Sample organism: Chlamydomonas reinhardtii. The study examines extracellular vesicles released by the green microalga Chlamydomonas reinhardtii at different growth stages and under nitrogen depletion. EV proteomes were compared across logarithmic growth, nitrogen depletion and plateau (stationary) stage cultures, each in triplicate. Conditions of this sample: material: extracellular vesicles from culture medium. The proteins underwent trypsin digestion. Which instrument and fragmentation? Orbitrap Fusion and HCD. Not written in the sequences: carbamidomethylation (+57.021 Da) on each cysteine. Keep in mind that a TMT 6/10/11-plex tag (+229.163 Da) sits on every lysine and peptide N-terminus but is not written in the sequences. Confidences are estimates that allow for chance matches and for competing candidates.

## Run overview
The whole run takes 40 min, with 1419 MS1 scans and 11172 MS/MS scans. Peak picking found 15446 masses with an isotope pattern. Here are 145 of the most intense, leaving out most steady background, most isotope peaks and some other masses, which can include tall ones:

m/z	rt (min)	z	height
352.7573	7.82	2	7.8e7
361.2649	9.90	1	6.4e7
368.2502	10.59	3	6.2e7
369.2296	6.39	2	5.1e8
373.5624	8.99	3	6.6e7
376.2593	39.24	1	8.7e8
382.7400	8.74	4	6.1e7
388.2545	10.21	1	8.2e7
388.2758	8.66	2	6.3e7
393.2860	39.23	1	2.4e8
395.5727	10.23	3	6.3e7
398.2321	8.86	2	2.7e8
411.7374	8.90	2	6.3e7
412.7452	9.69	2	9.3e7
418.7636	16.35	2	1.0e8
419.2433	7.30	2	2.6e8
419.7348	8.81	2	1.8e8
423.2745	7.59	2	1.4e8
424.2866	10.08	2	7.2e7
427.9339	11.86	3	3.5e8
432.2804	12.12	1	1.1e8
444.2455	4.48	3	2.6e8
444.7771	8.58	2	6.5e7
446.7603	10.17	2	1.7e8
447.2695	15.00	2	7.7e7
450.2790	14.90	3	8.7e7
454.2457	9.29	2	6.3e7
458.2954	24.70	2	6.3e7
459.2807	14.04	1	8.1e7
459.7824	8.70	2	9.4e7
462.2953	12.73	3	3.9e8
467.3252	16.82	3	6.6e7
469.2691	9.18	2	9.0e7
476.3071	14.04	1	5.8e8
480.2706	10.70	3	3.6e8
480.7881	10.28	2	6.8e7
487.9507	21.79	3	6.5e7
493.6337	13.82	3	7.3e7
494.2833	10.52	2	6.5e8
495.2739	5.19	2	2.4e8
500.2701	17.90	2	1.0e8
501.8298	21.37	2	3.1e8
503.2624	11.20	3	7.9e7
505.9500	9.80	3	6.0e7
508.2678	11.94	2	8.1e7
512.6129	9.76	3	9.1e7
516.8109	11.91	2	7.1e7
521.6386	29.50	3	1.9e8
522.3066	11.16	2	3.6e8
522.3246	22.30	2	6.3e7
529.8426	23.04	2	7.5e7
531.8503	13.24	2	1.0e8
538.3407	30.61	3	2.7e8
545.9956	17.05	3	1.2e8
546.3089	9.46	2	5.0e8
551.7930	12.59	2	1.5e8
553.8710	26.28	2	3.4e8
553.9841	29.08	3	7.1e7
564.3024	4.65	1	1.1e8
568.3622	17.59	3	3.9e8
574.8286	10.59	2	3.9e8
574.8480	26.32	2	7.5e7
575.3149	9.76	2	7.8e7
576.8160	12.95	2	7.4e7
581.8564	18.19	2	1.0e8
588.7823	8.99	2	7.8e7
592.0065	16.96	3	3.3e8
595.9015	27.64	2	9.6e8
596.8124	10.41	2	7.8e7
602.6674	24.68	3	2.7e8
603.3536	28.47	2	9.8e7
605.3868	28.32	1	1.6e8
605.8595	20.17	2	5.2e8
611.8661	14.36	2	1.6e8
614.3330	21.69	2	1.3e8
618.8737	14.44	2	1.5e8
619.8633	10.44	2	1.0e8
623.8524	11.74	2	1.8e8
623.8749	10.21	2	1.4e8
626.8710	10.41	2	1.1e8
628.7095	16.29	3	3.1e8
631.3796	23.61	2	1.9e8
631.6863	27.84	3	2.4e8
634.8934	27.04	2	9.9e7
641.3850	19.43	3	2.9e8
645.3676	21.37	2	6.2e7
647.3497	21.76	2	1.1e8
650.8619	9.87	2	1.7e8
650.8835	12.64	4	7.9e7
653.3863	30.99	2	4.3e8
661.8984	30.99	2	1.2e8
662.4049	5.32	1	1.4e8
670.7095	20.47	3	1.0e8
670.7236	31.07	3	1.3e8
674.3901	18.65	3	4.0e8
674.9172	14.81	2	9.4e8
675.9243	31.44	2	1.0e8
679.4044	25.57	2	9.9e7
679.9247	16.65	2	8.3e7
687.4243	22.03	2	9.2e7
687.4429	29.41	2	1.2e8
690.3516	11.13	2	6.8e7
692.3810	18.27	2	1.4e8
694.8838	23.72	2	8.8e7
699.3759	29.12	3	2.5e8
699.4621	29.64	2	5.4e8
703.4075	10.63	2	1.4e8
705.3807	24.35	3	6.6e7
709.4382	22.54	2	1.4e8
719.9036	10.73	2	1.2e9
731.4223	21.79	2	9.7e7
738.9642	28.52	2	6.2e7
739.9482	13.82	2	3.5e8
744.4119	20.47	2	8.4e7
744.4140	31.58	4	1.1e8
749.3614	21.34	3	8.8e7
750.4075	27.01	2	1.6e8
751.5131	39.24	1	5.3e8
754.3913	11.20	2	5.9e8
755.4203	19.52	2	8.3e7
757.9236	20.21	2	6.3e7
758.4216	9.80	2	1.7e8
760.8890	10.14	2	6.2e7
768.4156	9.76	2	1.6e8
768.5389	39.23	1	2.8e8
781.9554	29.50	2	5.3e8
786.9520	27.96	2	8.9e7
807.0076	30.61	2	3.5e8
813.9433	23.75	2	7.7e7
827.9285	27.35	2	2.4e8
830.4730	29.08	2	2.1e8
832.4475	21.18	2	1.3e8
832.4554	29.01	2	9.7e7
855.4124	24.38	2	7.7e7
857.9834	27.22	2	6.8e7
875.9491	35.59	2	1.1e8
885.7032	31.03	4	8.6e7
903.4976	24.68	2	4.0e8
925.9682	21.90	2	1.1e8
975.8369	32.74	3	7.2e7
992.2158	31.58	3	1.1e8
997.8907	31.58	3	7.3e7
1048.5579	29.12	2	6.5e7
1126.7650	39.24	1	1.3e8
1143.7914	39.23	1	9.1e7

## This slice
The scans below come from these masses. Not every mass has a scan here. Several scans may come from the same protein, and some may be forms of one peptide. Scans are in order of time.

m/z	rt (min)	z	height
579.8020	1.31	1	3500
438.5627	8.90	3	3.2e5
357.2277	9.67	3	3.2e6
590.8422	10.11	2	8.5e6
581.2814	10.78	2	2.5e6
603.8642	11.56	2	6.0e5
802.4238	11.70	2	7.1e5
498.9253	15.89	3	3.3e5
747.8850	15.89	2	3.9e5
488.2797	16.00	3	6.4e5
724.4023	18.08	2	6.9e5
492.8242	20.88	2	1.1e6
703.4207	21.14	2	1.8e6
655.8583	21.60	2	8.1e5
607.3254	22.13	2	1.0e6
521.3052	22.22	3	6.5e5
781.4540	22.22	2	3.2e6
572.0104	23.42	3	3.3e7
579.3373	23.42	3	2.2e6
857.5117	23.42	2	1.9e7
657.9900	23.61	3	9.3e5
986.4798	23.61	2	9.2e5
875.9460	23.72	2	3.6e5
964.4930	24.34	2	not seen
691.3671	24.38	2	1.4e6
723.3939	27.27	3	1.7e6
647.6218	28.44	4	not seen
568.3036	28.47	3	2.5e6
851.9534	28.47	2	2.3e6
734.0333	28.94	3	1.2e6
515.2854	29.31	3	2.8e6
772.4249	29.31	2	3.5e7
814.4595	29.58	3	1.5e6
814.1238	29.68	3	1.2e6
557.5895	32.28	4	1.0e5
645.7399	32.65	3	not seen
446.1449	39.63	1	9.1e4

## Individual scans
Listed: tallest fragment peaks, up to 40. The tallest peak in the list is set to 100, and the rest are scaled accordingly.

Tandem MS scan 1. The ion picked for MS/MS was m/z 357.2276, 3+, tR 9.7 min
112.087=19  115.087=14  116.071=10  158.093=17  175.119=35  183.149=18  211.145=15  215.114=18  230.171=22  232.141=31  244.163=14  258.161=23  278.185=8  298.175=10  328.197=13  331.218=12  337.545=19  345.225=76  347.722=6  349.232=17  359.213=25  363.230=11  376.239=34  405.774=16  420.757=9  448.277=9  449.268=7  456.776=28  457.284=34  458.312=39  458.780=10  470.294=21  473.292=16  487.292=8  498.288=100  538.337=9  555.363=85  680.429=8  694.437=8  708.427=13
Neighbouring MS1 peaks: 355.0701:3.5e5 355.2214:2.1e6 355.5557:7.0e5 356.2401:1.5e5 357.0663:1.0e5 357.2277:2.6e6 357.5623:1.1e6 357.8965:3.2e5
Candidate: ERPLLGR (near certain)
From: Obg-like ATPase 1 (CHLRE_02g104900v5, A8I495)
Marked peaks:
112.087: imm. R-NH3
158.093: y_1-NH3
175.119: y_1
183.149: internal PL-CO
211.145: internal PL
215.114: y_2-NH3
230.171: cleaved tag
232.141: y_2
258.161: b_2²⁺
278.185: y_5²⁺
298.175: b_3-NH3²⁺
328.197: y_3-NH3
331.218: a_1
345.225: y_3
347.722: y_6-NH3²⁺
359.213: b_1
363.230: b_4²⁺
458.312: y_4
498.288: b_2-NH3
538.337: y_5-NH3
555.363: y_5
694.437: y_6-NH3
708.427: b_4-NH3

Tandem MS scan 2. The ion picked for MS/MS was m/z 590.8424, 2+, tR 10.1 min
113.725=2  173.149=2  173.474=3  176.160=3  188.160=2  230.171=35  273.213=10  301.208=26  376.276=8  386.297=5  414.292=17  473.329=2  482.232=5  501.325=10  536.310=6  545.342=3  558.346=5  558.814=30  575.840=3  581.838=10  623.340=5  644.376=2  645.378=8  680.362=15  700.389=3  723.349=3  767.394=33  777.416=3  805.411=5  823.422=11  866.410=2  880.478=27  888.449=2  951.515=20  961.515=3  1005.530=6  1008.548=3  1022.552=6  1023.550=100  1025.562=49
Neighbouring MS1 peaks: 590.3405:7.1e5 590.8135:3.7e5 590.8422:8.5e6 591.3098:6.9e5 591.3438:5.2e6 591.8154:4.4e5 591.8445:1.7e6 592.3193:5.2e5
Candidate: ALSGSCK (near certain)
From: Pherophorin domain-containing protein (CHLRE_12g506750v5, A0A2K3D2V8)
Marked peaks:
230.171: cleaved tag
273.213: a_1
301.208: b_1
376.276: y_1
386.297: a_2
414.292: b_2
473.329: a_3
501.325: b_3
536.310: y_2
558.346: b_4
581.838: parent-H2O²⁺
623.340: y_3
645.378: b_5
680.362: y_4
767.394: y_5
777.416: a_6
805.411: b_6
880.478: y_6

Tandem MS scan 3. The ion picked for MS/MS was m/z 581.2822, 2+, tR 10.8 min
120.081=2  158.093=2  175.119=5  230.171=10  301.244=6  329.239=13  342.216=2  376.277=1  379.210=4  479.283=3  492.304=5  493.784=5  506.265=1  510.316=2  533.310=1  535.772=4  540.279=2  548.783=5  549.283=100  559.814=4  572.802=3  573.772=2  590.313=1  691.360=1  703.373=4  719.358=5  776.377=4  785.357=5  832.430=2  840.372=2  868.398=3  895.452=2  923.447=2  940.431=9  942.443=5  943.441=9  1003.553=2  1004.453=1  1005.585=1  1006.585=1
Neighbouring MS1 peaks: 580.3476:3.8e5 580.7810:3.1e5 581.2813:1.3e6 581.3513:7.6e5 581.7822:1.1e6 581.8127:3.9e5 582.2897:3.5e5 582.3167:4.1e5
Candidate: M(ox)GYGEGFR (very likely)
From: Uncharacterized protein (CHLRE_11g468300v5, A8JC30)
Marked peaks:
120.081: imm. F
158.093: y_1-NH3
175.119: y_1
230.171: cleaved tag
379.210: y_3
549.283: parent-CH4SO²⁺
590.313: b_4-CH4SO
719.358: b_5-CH4SO
776.377: b_6-CH4SO
785.357: y_7
840.372: b_6
923.447: b_7-CH4SO

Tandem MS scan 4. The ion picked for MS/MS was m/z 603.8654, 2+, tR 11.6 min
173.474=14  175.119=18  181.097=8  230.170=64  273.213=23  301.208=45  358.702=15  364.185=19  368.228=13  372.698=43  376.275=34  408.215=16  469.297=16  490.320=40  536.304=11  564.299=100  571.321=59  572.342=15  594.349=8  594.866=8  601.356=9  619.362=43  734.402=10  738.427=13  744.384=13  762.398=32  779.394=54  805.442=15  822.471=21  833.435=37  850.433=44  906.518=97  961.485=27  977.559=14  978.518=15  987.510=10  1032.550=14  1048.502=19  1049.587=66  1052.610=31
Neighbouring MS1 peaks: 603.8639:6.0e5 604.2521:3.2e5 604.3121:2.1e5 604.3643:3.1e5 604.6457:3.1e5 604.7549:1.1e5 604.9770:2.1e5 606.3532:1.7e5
Candidate: APAPQGAPLR (very likely)
From: Uncharacterized protein (CHLRE_13g603850v5, A0A2K3D1B5)
Marked peaks:
175.119: y_1
230.170: cleaved tag
273.213: a_1
301.208: b_1
368.228: y_3-NH3
469.297: b_3
734.402: b_6-NH3
738.427: y_7
805.442: b_7-NH3
822.471: b_7
906.518: y_9

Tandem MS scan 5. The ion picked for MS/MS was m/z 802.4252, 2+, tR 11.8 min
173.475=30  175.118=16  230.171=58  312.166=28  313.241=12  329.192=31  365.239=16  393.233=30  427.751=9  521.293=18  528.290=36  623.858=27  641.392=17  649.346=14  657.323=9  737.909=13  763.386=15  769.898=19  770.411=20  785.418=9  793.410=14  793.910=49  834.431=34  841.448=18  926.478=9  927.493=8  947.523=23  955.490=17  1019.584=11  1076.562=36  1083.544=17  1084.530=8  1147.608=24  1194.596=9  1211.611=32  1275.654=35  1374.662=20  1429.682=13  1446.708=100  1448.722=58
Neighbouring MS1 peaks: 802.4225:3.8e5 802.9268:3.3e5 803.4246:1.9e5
Candidate: YQQNALEAQPGR (near certain)
From: DNA-directed RNA polymerase subunit (CHLRE_16g680900v5, A0A2K3CV27)
Marked peaks:
175.118: y_1
230.171: cleaved tag
312.166: y_3-NH3
329.192: y_3
365.239: a_1
393.233: b_1
521.293: b_2
528.290: y_5
649.346: b_3
657.323: y_6
763.386: b_4
770.411: y_7
793.410: parent-H2O²⁺
793.910: parent-NH3²⁺
834.431: b_5
841.448: y_8
947.523: b_6
955.490: y_9
1076.562: b_7
1083.544: y_10
1147.608: b_8
1194.596: y_11-NH3
1211.611: y_11
1275.654: b_9

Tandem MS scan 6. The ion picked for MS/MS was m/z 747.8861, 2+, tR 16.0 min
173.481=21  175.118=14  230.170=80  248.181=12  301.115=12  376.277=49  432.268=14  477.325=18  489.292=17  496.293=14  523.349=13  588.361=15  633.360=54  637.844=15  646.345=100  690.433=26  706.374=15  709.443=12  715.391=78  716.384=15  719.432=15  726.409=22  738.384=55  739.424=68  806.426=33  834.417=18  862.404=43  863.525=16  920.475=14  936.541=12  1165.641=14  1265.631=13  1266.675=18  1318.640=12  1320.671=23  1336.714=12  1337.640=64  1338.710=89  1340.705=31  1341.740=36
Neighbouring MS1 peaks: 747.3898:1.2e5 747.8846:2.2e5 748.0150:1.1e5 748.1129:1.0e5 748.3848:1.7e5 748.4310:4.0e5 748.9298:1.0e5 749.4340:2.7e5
Candidate: GTCWQPCK (very likely)
From: Uncharacterized protein mtA4 (mtA4, Q6PLP7)
Marked peaks:
230.170: cleaved tag
376.277: y_1
633.360: y_3
834.417: a_5
862.404: b_5

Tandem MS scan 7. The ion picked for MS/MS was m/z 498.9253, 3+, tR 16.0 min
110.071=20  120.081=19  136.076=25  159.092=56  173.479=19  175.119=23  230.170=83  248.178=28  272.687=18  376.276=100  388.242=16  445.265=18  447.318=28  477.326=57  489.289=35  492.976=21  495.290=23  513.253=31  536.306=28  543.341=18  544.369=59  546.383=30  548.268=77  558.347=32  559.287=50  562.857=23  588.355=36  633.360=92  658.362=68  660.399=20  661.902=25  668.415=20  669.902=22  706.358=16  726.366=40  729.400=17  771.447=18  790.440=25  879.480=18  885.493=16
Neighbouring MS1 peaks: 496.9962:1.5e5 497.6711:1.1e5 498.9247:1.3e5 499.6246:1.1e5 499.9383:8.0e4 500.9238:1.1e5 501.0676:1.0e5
Candidate: GTCWQPCK (very likely)
From: Uncharacterized protein mtA4 (mtA4, Q6PLP7)
Marked peaks:
159.092: imm. W
230.170: cleaved tag
376.276: y_1
388.242: b_2
536.306: y_2
548.268: b_3
633.360: y_3

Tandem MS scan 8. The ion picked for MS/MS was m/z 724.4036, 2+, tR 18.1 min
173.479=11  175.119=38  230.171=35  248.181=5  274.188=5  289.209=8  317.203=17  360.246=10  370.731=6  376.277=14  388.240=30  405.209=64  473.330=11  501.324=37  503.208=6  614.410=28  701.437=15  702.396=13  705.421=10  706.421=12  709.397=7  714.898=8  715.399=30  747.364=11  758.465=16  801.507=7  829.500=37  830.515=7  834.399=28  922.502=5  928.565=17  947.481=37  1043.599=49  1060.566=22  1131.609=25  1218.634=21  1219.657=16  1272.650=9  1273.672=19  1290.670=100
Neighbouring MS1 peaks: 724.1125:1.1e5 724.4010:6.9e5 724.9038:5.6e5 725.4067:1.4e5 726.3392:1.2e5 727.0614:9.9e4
Candidate: SAILSGAVDTER (near certain)
From: RRM domain-containing protein (CHLRE_16g659150v5, A0A2K3CTF1)
Marked peaks:
175.119: y_1
230.171: cleaved tag
289.209: a_1
317.203: b_1
360.246: a_2
388.240: b_2
405.209: y_3
473.330: a_3
501.324: b_3
503.208: y_4-NH3
614.410: b_4
701.437: b_5
715.399: parent-H2O²⁺
747.364: y_7
758.465: b_6
801.507: a_7
829.500: b_7
834.399: y_8
928.565: b_8
947.481: y_9
1043.599: b_9
1060.566: y_10
1131.609: y_11

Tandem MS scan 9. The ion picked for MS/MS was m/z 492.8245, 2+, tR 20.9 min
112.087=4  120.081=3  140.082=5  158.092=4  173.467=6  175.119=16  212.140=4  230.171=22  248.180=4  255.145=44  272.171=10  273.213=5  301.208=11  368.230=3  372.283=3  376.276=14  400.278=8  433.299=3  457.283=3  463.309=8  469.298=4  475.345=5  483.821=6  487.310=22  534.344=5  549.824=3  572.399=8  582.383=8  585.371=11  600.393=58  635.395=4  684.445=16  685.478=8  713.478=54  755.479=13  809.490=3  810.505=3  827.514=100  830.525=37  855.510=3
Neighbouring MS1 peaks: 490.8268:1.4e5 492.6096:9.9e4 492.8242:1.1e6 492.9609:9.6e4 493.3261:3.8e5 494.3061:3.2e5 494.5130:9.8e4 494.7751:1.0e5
Candidate: AVSLLPR (near certain)
From: Crooked neck protein (CHLRE_14g621000v5, A0A2K3CXZ4)
Marked peaks:
112.087: imm. R-NH3
158.092: y_1-NH3
175.119: y_1
230.171: cleaved tag
255.145: y_2-NH3
272.171: y_2
273.213: a_1
301.208: b_1
368.230: y_3-NH3
372.283: a_2
400.278: b_2
469.298: b_3-H2O
483.821: parent-H2O²⁺
487.310: b_3
572.399: a_4
582.383: b_4-H2O
585.371: y_5
600.393: b_4
684.445: y_6
685.478: a_5
713.478: b_5

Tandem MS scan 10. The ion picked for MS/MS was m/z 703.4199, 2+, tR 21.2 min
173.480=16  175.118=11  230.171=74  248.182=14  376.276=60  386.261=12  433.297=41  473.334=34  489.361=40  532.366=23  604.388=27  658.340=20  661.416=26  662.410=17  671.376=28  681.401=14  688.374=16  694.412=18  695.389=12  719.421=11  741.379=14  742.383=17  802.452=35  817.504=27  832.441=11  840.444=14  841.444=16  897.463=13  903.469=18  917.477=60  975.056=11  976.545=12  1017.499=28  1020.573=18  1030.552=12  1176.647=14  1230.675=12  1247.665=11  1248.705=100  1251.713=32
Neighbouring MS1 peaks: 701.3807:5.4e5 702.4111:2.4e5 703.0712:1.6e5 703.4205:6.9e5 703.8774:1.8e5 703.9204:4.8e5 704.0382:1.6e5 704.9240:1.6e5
Candidate: GVSTLDDIK (near certain)
From: Uncharacterized protein (CHLRE_03g190400v5, A0A2K3DYB1)
Marked peaks:
230.171: cleaved tag
376.276: y_1
386.261: b_2
489.361: y_2
604.388: y_3
694.412: parent-H2O²⁺
719.421: y_4
802.452: b_6
917.477: b_7
1020.573: y_7
1030.552: b_8

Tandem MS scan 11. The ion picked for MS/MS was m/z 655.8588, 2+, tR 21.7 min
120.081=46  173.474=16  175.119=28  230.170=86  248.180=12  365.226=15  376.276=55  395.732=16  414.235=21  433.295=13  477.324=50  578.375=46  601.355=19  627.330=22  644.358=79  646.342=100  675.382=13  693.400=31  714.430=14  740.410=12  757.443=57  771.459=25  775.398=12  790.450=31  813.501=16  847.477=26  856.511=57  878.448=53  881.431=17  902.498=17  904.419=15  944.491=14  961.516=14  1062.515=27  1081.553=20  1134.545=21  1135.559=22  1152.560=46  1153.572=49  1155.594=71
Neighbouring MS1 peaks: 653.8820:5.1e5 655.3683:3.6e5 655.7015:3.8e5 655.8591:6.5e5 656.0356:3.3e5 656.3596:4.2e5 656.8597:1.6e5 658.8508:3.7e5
Candidate: SLAQAAMFSR (very likely)
From: CREG-like beta-barrel domain-containing protein (CHLRE_10g440700v5, A0A2K3DAH2)
Marked peaks:
120.081: imm. F
175.119: y_1
230.170: cleaved tag
771.459: b_6
881.431: y_8
902.498: b_7

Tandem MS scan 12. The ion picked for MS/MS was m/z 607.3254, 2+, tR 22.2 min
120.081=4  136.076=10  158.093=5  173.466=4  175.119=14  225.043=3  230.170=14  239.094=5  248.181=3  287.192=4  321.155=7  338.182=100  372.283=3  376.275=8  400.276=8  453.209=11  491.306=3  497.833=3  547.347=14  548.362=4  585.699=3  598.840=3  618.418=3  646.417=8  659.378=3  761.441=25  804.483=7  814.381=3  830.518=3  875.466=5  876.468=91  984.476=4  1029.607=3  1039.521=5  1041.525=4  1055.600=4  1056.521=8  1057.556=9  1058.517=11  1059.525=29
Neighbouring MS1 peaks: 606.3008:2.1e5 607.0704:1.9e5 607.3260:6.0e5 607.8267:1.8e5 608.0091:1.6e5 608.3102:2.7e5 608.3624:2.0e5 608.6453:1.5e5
Candidate: GLFVDDYR (near certain)
From: FAD/NAD(P)-binding domain-containing protein (CHLRE_12g556228v5, A8JHH4)
Marked peaks:
120.081: imm. F
136.076: imm. Y
158.093: y_1-NH3
175.119: y_1
230.170: cleaved tag
287.192: b_1
321.155: y_2-NH3
338.182: y_2
372.283: a_2
400.276: b_2
453.209: y_3
547.347: b_3
618.418: a_4
646.417: b_4
761.441: b_5
814.381: y_6
876.468: b_6

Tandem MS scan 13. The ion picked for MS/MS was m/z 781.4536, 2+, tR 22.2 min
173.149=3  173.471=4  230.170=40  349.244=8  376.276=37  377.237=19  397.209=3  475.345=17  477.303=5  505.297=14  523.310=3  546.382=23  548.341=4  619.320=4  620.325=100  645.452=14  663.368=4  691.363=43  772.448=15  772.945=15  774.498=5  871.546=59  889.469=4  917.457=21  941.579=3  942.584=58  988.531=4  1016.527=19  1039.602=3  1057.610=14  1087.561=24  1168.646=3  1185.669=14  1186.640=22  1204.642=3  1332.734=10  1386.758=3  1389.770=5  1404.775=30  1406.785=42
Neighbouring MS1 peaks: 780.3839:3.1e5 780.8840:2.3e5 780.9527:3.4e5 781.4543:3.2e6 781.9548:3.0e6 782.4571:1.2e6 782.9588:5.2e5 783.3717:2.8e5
Candidate: FQDAPEVAVK (near certain)
From: Nuclear gene (Q39605)
Marked peaks:
230.170: cleaved tag
349.244: a_1
376.276: y_1
377.237: b_1
397.209: internal APEV
475.345: y_2
477.303: a_2
505.297: b_2
546.382: y_3
620.325: b_3
645.452: y_4
663.368: a_4
691.363: b_4
772.448: parent-H2O²⁺
772.945: parent-NH3²⁺
774.498: y_5
871.546: y_6
889.469: a_6
917.457: b_6
942.584: y_7
988.531: a_7
1016.527: b_7
1039.602: y_8-H2O
1057.610: y_8
1087.561: b_8
1168.646: y_9-NH3
1185.669: y_9
1186.640: b_9

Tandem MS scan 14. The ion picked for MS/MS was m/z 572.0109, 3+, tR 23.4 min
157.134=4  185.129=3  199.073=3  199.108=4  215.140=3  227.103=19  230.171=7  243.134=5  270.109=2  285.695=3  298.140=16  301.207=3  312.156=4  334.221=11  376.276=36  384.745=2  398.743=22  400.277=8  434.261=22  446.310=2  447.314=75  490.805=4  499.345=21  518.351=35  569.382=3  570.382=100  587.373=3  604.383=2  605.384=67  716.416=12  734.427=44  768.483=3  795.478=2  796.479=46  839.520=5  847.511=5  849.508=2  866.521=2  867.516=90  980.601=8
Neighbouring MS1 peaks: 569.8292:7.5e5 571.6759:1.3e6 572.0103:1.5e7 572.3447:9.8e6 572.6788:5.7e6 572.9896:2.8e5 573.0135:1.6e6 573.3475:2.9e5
Candidate: AVVAPEAIESAAK (near certain)
From: 60S ribosomal protein L27 (CHLRE_17g701650v5, A8IQC1)
Marked peaks:
157.134: internal AI-CO
185.129: internal AI
199.108: internal PE-CO
215.140: internal IE-CO
227.103: internal PE
230.171: cleaved tag
243.134: internal IE
298.140: internal APE
301.207: b_1
376.276: y_1
400.277: b_2
447.314: y_2
499.345: b_3
518.351: y_3
570.382: b_4
587.373: y_4-H2O
605.384: y_4
716.416: y_5-H2O
734.427: y_5
768.483: a_6
796.479: b_6
839.520: a_7
847.511: y_6
849.508: b_7-H2O
867.516: b_7
980.601: b_8

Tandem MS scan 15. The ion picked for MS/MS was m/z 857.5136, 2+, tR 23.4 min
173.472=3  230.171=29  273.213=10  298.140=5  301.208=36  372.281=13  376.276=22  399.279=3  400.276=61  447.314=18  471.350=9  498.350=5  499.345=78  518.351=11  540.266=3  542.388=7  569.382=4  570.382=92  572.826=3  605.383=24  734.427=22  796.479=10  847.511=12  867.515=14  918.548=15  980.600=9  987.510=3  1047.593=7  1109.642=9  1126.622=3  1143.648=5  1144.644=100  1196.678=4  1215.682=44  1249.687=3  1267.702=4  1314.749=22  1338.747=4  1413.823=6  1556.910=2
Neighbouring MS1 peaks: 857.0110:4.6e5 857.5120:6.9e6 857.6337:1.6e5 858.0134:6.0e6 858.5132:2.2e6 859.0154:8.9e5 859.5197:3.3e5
The same neutral mass as scan 14, at another charge and at about the same time. The peaks in common include scan 14's b_7, b_8, y_1, y_2, y_3, y_4, y_5 and y_6.
Candidate: AVVAPEAIESAAK (near certain)
From: 60S ribosomal protein L27 (CHLRE_17g701650v5, A8IQC1)
Marked peaks:
230.171: cleaved tag
273.213: a_1
298.140: internal APE
301.208: b_1
372.281: a_2
376.276: y_1
400.276: b_2
447.314: y_2
471.350: a_3
499.345: b_3
518.351: y_3
540.266: internal PEAIE
542.388: a_4
570.382: b_4
572.826: y_9²⁺
605.383: y_4
734.427: y_5
796.479: b_6
847.511: y_6
867.515: b_7
918.548: y_7
980.600: b_8
1047.593: y_8
1109.642: b_9
1144.644: y_9
1196.678: b_10
1215.682: y_10
1267.702: b_11
1314.749: y_11
1338.747: b_12
1413.823: y_12

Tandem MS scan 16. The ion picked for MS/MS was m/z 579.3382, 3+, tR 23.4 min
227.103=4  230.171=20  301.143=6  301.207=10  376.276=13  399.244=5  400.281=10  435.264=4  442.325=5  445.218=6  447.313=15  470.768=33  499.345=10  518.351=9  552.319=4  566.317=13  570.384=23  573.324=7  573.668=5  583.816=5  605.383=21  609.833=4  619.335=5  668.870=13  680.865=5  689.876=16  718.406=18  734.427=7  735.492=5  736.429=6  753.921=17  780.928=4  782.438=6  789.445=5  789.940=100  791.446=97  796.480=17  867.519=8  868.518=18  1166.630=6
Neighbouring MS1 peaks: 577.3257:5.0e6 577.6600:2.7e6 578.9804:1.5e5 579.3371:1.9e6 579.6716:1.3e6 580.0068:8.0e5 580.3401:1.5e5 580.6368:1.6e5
Compared with scan 15, this peptide measures about 21.98 Da heavier. The peaks in common include scan 15's b_3, b_4, b_6, b_7, y_1, y_2, y_3 and y_4. Moved by the same mass, divided by the ion's charge: that scan's y_9 to 1166.630, y_9²⁺ to 583.816.
Candidate: AVVAPEAIESAAK, carrying a sodium ion in place of a proton (+21.982 Da) at an undetermined site (very likely)
From: 60S ribosomal protein L27 (CHLRE_17g701650v5, A8IQC1)
Marked peaks:
230.171: cleaved tag
301.207: b_1
376.276: y_1
400.281: b_2
447.313: y_2
470.768: y_7²⁺
499.345: b_3
518.351: y_3
570.384: b_4
573.668: parent-NH3³⁺
583.816: y_9²⁺
605.383: y_4
619.335: y_10²⁺
668.870: y_11²⁺
718.406: y_12²⁺
796.480: b_6
867.519: b_7
1166.630: y_9

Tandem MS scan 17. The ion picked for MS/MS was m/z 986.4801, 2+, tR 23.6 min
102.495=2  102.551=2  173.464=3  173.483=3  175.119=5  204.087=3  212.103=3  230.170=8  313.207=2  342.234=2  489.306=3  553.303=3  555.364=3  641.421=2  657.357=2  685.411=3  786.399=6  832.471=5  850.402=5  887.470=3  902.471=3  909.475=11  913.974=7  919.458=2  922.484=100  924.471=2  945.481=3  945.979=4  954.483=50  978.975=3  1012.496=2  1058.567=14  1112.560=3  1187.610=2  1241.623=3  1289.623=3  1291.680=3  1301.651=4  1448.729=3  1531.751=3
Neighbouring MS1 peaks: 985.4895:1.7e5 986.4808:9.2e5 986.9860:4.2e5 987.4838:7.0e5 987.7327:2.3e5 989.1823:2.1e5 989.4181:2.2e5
Candidate: M(ox)M(ox)FNEPENYGPLIR (very likely)
From: Nuclear gene (Q39605)
Marked peaks:
175.119: y_1
230.170: cleaved tag
555.364: y_5
832.471: y_7
850.402: b_5-CH4SO
954.483: parent-CH4SO²⁺
1058.567: y_9
1187.610: y_10
1301.651: y_11
1448.729: y_12
1531.751: y_13-CH4SO

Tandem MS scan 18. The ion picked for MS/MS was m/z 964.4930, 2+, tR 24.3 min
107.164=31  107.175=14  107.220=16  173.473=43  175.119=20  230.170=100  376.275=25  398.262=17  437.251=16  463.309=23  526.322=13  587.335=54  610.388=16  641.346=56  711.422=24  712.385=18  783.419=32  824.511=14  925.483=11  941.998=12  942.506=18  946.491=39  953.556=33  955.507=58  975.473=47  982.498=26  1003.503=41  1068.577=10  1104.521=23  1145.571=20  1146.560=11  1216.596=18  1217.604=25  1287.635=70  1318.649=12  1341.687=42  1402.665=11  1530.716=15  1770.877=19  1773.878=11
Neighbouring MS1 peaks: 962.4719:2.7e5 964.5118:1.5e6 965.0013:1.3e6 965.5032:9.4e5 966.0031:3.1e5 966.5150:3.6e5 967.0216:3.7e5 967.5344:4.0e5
Candidate: PAGADAAYGPYVEYVR (near certain)
From: Uncharacterized protein (CHLRE_02g103300v5, A0A2K3E2F5)
Marked peaks:
175.119: y_1
230.170: cleaved tag
398.262: b_2
437.251: y_3
526.322: b_4
641.346: b_5
712.385: b_6
783.419: b_7
925.483: y_7
946.491: b_8
982.498: y_8
1003.503: b_9
1145.571: y_9
1216.596: y_10
1217.604: y_10 M+1
1287.635: y_11
1402.665: y_12
1530.716: y_14

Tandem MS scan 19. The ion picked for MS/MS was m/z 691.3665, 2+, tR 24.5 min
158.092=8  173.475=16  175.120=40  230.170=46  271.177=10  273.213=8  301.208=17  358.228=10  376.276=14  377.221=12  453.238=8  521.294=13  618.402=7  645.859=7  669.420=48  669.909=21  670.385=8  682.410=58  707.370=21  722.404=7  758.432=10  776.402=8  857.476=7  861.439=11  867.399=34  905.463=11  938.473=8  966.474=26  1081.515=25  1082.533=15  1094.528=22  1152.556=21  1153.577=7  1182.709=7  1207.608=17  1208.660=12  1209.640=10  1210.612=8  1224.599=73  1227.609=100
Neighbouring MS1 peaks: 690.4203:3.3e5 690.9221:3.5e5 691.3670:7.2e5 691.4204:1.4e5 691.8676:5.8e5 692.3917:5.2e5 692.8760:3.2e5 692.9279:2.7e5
Candidate: AGYWCVQLR (near certain)
From: Pherophorin domain-containing protein (CHLRE_12g506750v5, A0A2K3D2V8)
Marked peaks:
158.092: y_1-NH3
175.120: y_1
230.170: cleaved tag
271.177: y_2-NH3
273.213: a_1
301.208: b_1
358.228: b_2
521.294: b_3
707.370: b_4
861.439: y_6
867.399: b_5
938.473: a_6
966.474: b_6
1081.515: y_8
1094.528: b_7
1207.608: b_8

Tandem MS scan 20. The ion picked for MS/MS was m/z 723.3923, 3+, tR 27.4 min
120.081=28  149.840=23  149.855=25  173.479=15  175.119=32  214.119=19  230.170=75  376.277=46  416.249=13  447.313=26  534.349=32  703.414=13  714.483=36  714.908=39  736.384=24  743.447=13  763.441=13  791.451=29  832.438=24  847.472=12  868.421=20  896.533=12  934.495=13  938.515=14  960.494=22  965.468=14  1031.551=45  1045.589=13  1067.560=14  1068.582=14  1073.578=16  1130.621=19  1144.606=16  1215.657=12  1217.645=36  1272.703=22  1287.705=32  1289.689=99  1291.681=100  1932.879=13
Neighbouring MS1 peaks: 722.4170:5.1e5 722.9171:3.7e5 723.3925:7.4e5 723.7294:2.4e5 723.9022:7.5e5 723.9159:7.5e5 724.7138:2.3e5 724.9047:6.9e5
Candidate: YVIGEFEGGDSAPAVAK (very likely)
From: Uncharacterized protein (CHLRE_16g659350v5, A8J8L3)
Marked peaks:
120.081: imm. F
230.170: cleaved tag
376.277: y_1
447.313: y_2
791.451: b_5
938.515: b_6
1067.560: b_7

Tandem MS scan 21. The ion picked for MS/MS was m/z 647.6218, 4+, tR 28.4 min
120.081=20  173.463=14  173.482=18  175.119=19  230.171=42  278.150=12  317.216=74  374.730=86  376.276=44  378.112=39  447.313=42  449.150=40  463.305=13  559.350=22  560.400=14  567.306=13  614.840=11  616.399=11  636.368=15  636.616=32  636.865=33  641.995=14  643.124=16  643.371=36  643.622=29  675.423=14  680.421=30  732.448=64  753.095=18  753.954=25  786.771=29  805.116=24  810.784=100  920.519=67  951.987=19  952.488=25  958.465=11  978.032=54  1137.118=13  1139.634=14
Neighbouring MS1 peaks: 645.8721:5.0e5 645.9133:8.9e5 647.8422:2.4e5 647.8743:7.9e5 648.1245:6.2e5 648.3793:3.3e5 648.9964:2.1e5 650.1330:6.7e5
Candidate: TTTINKLEFFADDTKR (very likely)
From: Pherophorin domain-containing protein (CHLRE_17g717850v5, A0A2K3CQ34)
Marked peaks:
120.081: imm. F
175.119: y_1
230.171: cleaved tag
317.216: y_3²⁺
374.730: y_4²⁺
559.350: b_6²⁺
614.840: y_8²⁺
616.399: y_3-NH3
643.124: parent-H2O⁴⁺
643.371: parent-NH3⁴⁺
643.622: parent-NH3⁴⁺ M+1
680.421: b_8²⁺
753.095: y_15³⁺
753.954: b_9²⁺
805.116: b_15³⁺
920.519: b_12²⁺
978.032: b_13²⁺

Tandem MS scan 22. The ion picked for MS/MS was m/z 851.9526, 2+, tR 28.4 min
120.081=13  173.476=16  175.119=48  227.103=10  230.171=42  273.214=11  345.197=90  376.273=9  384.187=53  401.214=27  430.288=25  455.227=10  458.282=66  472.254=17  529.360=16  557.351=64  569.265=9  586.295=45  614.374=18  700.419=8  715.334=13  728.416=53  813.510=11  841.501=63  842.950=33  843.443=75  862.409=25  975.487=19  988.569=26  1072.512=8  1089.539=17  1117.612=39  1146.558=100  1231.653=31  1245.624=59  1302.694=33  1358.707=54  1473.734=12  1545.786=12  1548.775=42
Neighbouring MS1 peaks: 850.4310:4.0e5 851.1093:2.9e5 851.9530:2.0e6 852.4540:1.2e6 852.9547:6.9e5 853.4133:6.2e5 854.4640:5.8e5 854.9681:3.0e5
Candidate: DLVGNLFENAPER (near certain)
From: Large ribosomal subunit protein bL17c (CHLRE_02g108850v5, A8I3M4)
Marked peaks:
120.081: imm. F
175.119: y_1
227.103: internal PE
230.171: cleaved tag
345.197: b_1
384.187: y_3-NH3
401.214: y_3
430.288: a_2
455.227: y_4-NH3
458.282: b_2
472.254: y_4
529.360: a_3
557.351: b_3
569.265: y_5-NH3
586.295: y_5
614.374: b_4
700.419: a_5
715.334: y_6
728.416: b_5
813.510: a_6
841.501: b_6
842.950: parent-H2O²⁺
843.443: parent-NH3²⁺
862.409: y_7
975.487: y_8
988.569: b_7
1072.512: y_9-NH3
1089.539: y_9
1117.612: b_8
1146.558: y_10
1231.653: b_9
1245.624: y_11
1302.694: b_10
1358.707: y_12

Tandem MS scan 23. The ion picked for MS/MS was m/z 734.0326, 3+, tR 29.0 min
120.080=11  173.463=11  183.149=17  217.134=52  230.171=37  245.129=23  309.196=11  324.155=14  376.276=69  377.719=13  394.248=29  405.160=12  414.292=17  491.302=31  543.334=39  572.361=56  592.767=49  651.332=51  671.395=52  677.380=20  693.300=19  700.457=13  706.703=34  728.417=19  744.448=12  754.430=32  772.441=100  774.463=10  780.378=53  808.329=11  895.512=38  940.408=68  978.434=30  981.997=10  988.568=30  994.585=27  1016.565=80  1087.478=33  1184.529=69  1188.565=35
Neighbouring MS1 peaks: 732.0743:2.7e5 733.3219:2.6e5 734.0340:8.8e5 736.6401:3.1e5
Candidate: ALEQTPFPFCECDK (near certain)
From: Pherophorin domain-containing protein (CHLRE_12g506750v5, A0A2K3D2V8)
Marked peaks:
120.080: imm. F
217.134: internal PF-CO
230.171: cleaved tag
245.129: internal PF
376.276: y_1
405.160: internal PFC
414.292: b_2
491.302: y_2
543.334: b_3
592.767: y_7²⁺
651.332: y_3
671.395: b_4
744.448: a_5
754.430: b_5-H2O
772.441: b_5
780.378: y_4
940.408: y_5
988.568: a_7
1016.565: b_7
1087.478: y_6
1184.529: y_7

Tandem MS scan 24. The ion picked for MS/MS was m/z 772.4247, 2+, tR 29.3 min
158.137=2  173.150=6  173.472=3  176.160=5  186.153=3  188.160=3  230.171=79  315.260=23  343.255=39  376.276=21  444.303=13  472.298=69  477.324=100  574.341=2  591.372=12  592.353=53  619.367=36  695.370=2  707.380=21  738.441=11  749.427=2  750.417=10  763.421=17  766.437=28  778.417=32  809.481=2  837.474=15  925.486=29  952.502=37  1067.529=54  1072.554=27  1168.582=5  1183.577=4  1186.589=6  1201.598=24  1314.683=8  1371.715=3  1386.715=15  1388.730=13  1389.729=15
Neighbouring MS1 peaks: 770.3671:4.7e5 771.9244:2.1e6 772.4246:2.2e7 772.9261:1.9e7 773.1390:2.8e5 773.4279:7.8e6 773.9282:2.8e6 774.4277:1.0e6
Candidate: LEFFADDTK (near certain)
From: Pherophorin domain-containing protein (CHLRE_17g717850v5, A0A2K3CQ34)
Marked peaks:
230.171: cleaved tag
315.260: a_1
343.255: b_1
376.276: y_1
444.303: a_2
472.298: b_2
477.324: y_2
574.341: y_3-H2O
591.372: a_3
592.353: y_3
619.367: b_3
707.380: y_4
738.441: a_4
763.421: parent-H2O²⁺
766.437: b_4
778.417: y_5
809.481: a_5
837.474: b_5
925.486: y_6
952.502: b_6
1067.529: b_7
1072.554: y_7
1168.582: b_8
1183.577: y_8-H2O
1201.598: y_8

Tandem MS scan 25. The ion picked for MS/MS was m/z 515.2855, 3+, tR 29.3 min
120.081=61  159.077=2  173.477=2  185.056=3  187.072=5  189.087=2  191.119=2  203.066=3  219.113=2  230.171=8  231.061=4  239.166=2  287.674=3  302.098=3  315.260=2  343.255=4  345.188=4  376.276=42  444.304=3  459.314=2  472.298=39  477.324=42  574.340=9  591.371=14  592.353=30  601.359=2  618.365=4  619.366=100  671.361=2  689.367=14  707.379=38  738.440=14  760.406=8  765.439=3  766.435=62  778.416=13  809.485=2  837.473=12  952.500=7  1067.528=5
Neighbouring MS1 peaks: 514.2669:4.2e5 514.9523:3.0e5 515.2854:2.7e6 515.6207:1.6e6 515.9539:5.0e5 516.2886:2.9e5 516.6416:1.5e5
Same neutral mass as scan 24, at another charge and at about the same time. The peaks in common include scan 24's b_5, b_6, b_7, y_1, y_2, y_3, y_4 and y_5.
Candidate: LEFFADDTK (near certain)
From: Pherophorin domain-containing protein (CHLRE_17g717850v5, A0A2K3CQ34)
Marked peaks:
120.081: imm. F
159.077: internal AD-CO
187.072: internal AD
191.119: internal FA-CO
203.066: internal DD-CO
219.113: internal FA
230.171: cleaved tag
231.061: internal DD
239.166: y_2²⁺
287.674: y_3-H2O²⁺
302.098: internal ADD
315.260: a_1
343.255: b_1
345.188: y_4-H2O²⁺
376.276: y_1
444.304: a_2
459.314: y_2-H2O
472.298: b_2
477.324: y_2
574.340: y_3-H2O
591.371: a_3
592.353: y_3
601.359: b_3-H2O
619.366: b_3
689.367: y_4-H2O
707.379: y_4
738.440: a_4
760.406: y_5-H2O
766.435: b_4
778.416: y_5
837.473: b_5
952.500: b_6
1067.528: b_7

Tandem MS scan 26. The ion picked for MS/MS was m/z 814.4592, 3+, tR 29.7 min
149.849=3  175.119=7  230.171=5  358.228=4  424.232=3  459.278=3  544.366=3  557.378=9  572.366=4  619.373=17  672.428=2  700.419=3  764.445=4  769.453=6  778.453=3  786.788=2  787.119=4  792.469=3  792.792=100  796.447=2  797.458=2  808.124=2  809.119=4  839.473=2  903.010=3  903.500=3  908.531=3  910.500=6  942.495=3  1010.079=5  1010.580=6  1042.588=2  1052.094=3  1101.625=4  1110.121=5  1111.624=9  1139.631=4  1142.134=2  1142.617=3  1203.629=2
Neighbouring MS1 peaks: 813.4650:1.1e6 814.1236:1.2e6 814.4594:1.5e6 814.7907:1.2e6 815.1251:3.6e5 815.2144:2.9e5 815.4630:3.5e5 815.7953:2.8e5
Candidate: QTIQM(ox)AVADAAAVRPDAVIVR at M+1 (very likely)
From: Uncharacterized protein (CHLRE_02g103300v5, A0A2K3E2F5)
Marked peaks:
175.119: y_1
230.171: cleaved tag
358.228: b_1
459.278: b_2
544.366: a_3
557.378: y_5
572.366: b_3
619.373: y_12²⁺
672.428: a_4
700.419: b_4
769.453: y_7
792.792: parent-CH4SO³⁺
797.458: y_16²⁺
808.124: parent-H2O³⁺
908.531: y_8-NH3
942.495: b_16²⁺
1139.631: b_9-CH4SO
1203.629: b_9

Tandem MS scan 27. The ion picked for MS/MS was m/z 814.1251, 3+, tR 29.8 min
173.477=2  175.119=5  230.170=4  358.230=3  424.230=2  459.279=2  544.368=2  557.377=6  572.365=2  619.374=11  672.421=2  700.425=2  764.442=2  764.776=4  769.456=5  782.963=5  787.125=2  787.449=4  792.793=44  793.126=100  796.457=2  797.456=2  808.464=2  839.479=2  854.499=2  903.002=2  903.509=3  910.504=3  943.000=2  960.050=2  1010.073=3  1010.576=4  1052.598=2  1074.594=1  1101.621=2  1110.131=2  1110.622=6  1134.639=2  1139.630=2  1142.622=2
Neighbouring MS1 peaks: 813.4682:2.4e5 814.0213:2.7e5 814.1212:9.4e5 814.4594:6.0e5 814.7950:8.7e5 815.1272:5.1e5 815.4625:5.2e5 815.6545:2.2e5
Candidate: QTIQM(ox)AVADAAAVRPDAVIVR (very likely)
From: Uncharacterized protein (CHLRE_02g103300v5, A0A2K3E2F5)
Marked peaks:
175.119: y_1
230.170: cleaved tag
358.230: b_1
459.279: b_2
544.368: a_3
557.377: y_5
572.365: b_3
619.374: y_12²⁺
672.421: a_4
700.425: b_4
769.456: y_7
792.793: parent-CH4SO³⁺
793.126: parent-CH4SO³⁺ M+1
797.456: y_16²⁺
854.499: b_6-CH4SO
1139.630: b_9-CH4SO

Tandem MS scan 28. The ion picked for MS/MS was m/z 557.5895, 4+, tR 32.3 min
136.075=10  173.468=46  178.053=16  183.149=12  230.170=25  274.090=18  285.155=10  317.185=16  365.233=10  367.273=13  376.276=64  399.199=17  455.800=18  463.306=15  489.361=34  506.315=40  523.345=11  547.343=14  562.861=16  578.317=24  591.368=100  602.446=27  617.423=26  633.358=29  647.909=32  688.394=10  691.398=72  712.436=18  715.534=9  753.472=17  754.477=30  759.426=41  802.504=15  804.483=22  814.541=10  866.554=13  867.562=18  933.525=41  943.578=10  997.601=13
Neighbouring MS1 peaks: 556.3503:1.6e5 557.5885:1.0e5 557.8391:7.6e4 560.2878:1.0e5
Candidate: QYGLLELGLYDKK (near certain)
From: C-type lectin domain-containing protein (CHLRE_03g155750v5, A0A2K3DW02)
Marked peaks:
136.075: imm. Y
230.170: cleaved tag
367.273: y_2²⁺
376.276: y_1
506.315: y_4²⁺
562.861: y_5²⁺
578.317: b_3
591.368: y_6²⁺
647.909: y_7²⁺
691.398: b_4
712.436: y_8²⁺
804.483: b_5
933.525: b_6

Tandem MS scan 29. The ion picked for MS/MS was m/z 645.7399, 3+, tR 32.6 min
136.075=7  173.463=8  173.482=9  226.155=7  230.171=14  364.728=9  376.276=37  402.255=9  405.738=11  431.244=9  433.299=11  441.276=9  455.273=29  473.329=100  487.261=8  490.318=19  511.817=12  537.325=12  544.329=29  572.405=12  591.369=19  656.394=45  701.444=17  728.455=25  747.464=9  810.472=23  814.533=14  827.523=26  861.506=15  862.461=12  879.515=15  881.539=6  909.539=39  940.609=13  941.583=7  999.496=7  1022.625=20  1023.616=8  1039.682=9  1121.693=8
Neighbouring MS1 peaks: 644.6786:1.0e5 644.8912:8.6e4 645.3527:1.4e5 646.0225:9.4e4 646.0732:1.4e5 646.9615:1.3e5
Candidate: QLGQPGVLVLEVPK (near certain)
From: PDZ domain-containing protein (CHLRE_12g498500v5, A0A2K3D3G2)
Marked peaks:
230.171: cleaved tag
376.276: y_1
441.276: internal VLEV
473.329: y_2
572.405: y_3
656.394: b_4
701.444: y_4
810.472: b_6
814.533: y_5
881.539: a_7
909.539: b_7
1022.625: b_8
1121.693: b_9

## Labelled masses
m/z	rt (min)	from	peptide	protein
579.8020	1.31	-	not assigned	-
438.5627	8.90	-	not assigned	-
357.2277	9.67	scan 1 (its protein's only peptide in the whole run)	ERPLLGR	Obg-like ATPase 1 (A8I495) (rests on one peptide)
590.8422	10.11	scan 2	ALSGSCK	Pherophorin domain-containing protein (A0A2K3D2V8)
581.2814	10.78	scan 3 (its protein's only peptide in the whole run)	M(ox)GYGEGFR	Uncharacterized protein (A8JC30) (rests on one peptide)
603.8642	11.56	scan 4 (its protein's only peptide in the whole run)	APAPQGAPLR	Uncharacterized protein (A0A2K3D1B5) (rests on one peptide)
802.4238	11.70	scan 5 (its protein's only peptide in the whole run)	YQQNALEAQPGR	DNA-directed RNA polymerase subunit (A0A2K3CV27) (rests on one peptide)
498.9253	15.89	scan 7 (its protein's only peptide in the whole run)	GTCWQPCK	mtA4 (rests on one peptide)
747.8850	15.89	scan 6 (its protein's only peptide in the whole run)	GTCWQPCK	mtA4 (rests on one peptide)
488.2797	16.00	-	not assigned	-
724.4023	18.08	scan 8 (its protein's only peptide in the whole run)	SAILSGAVDTER	RRM domain-containing protein (A0A2K3CTF1) (rests on one peptide)
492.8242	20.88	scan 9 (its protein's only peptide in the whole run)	AVSLLPR	Crooked neck protein (A0A2K3CXZ4) (rests on one peptide)
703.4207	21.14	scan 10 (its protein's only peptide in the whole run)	GVSTLDDIK	Uncharacterized protein (A0A2K3DYB1) (rests on one peptide)
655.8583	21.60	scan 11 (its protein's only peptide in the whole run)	SLAQAAMFSR	CREG-like beta-barrel domain-containing protein (A0A2K3DAH2) (rests on one peptide)
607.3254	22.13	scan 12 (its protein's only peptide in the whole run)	GLFVDDYR	FAD/NAD(P)-binding domain-containing protein (A8JHH4) (rests on one peptide)
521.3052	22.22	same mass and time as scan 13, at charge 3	FQDAPEVAVK	Nuclear gene (Q39605)
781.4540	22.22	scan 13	FQDAPEVAVK	Nuclear gene (Q39605)
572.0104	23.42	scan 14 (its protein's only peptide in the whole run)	AVVAPEAIESAAK	60S ribosomal protein L27 (A8IQC1) (rests on one peptide)
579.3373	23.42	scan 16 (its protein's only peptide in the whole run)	AVVAPEAIESAAK + a sodium ion in place of a proton (+21.982 Da) (site open)	60S ribosomal protein L27 (A8IQC1) (rests on one peptide)
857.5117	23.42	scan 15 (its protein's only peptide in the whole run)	AVVAPEAIESAAK	60S ribosomal protein L27 (A8IQC1) (rests on one peptide)
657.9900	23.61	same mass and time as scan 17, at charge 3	M(ox)M(ox)FNEPENYGPLIR	Nuclear gene (Q39605)
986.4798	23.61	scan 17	M(ox)M(ox)FNEPENYGPLIR	Nuclear gene (Q39605)
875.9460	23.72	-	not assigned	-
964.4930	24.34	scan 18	PAGADAAYGPYVEYVR	Uncharacterized protein (A0A2K3E2F5)
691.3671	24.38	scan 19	AGYWCVQLR	Pherophorin domain-containing protein (A0A2K3D2V8)
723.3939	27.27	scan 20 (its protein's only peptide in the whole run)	YVIGEFEGGDSAPAVAK	Uncharacterized protein (A8J8L3) (rests on one peptide)
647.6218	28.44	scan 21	TTTINKLEFFADDTKR	Pherophorin domain-containing protein (A0A2K3CQ34)
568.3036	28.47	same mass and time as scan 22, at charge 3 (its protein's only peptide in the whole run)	DLVGNLFENAPER	Large ribosomal subunit protein bL17c (A8I3M4) (rests on one peptide)
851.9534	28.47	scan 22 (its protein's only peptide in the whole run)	DLVGNLFENAPER	Large ribosomal subunit protein bL17c (A8I3M4) (rests on one peptide)
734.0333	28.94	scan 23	ALEQTPFPFCECDK	Pherophorin domain-containing protein (A0A2K3D2V8)
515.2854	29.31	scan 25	LEFFADDTK	Pherophorin domain-containing protein (A0A2K3CQ34)
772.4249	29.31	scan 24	LEFFADDTK	Pherophorin domain-containing protein (A0A2K3CQ34)
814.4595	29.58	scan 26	QTIQM(ox)AVADAAAVRPDAVIVR at M+1	Uncharacterized protein (A0A2K3E2F5)
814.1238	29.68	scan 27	QTIQM(ox)AVADAAAVRPDAVIVR	Uncharacterized protein (A0A2K3E2F5)
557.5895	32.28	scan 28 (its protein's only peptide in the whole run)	QYGLLELGLYDKK	C-type lectin domain-containing protein (A0A2K3DW02) (rests on one peptide)
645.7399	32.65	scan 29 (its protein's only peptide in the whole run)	QLGQPGVLVLEVPK	PDZ domain-containing protein (A0A2K3D3G2) (rests on one peptide)
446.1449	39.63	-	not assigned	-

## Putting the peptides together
- Scans 2, 19 and 23: 3 peptides of Pherophorin domain-containing protein (CHLRE_12g506750v5, A0A2K3D2V8). These scans cover residues 53-61, 148-154 and 354-367 of its 517 residues.
- Scans 13 and 17: 2 peptides of Nuclear gene (Q39605). These scans cover residues 171-184 and 311-320 of its 432 residues.
- Scans 18, 26 and 27: 2 peptides of Uncharacterized protein (CHLRE_02g103300v5, A0A2K3E2F5). These scans cover residues 236-256 and 597-612 of its 631 residues.
- Scans 21, 24 and 25: 2 peptides of Pherophorin domain-containing protein (CHLRE_17g717850v5, A0A2K3CQ34). These scans cover residues 497-512 of its 603 residues.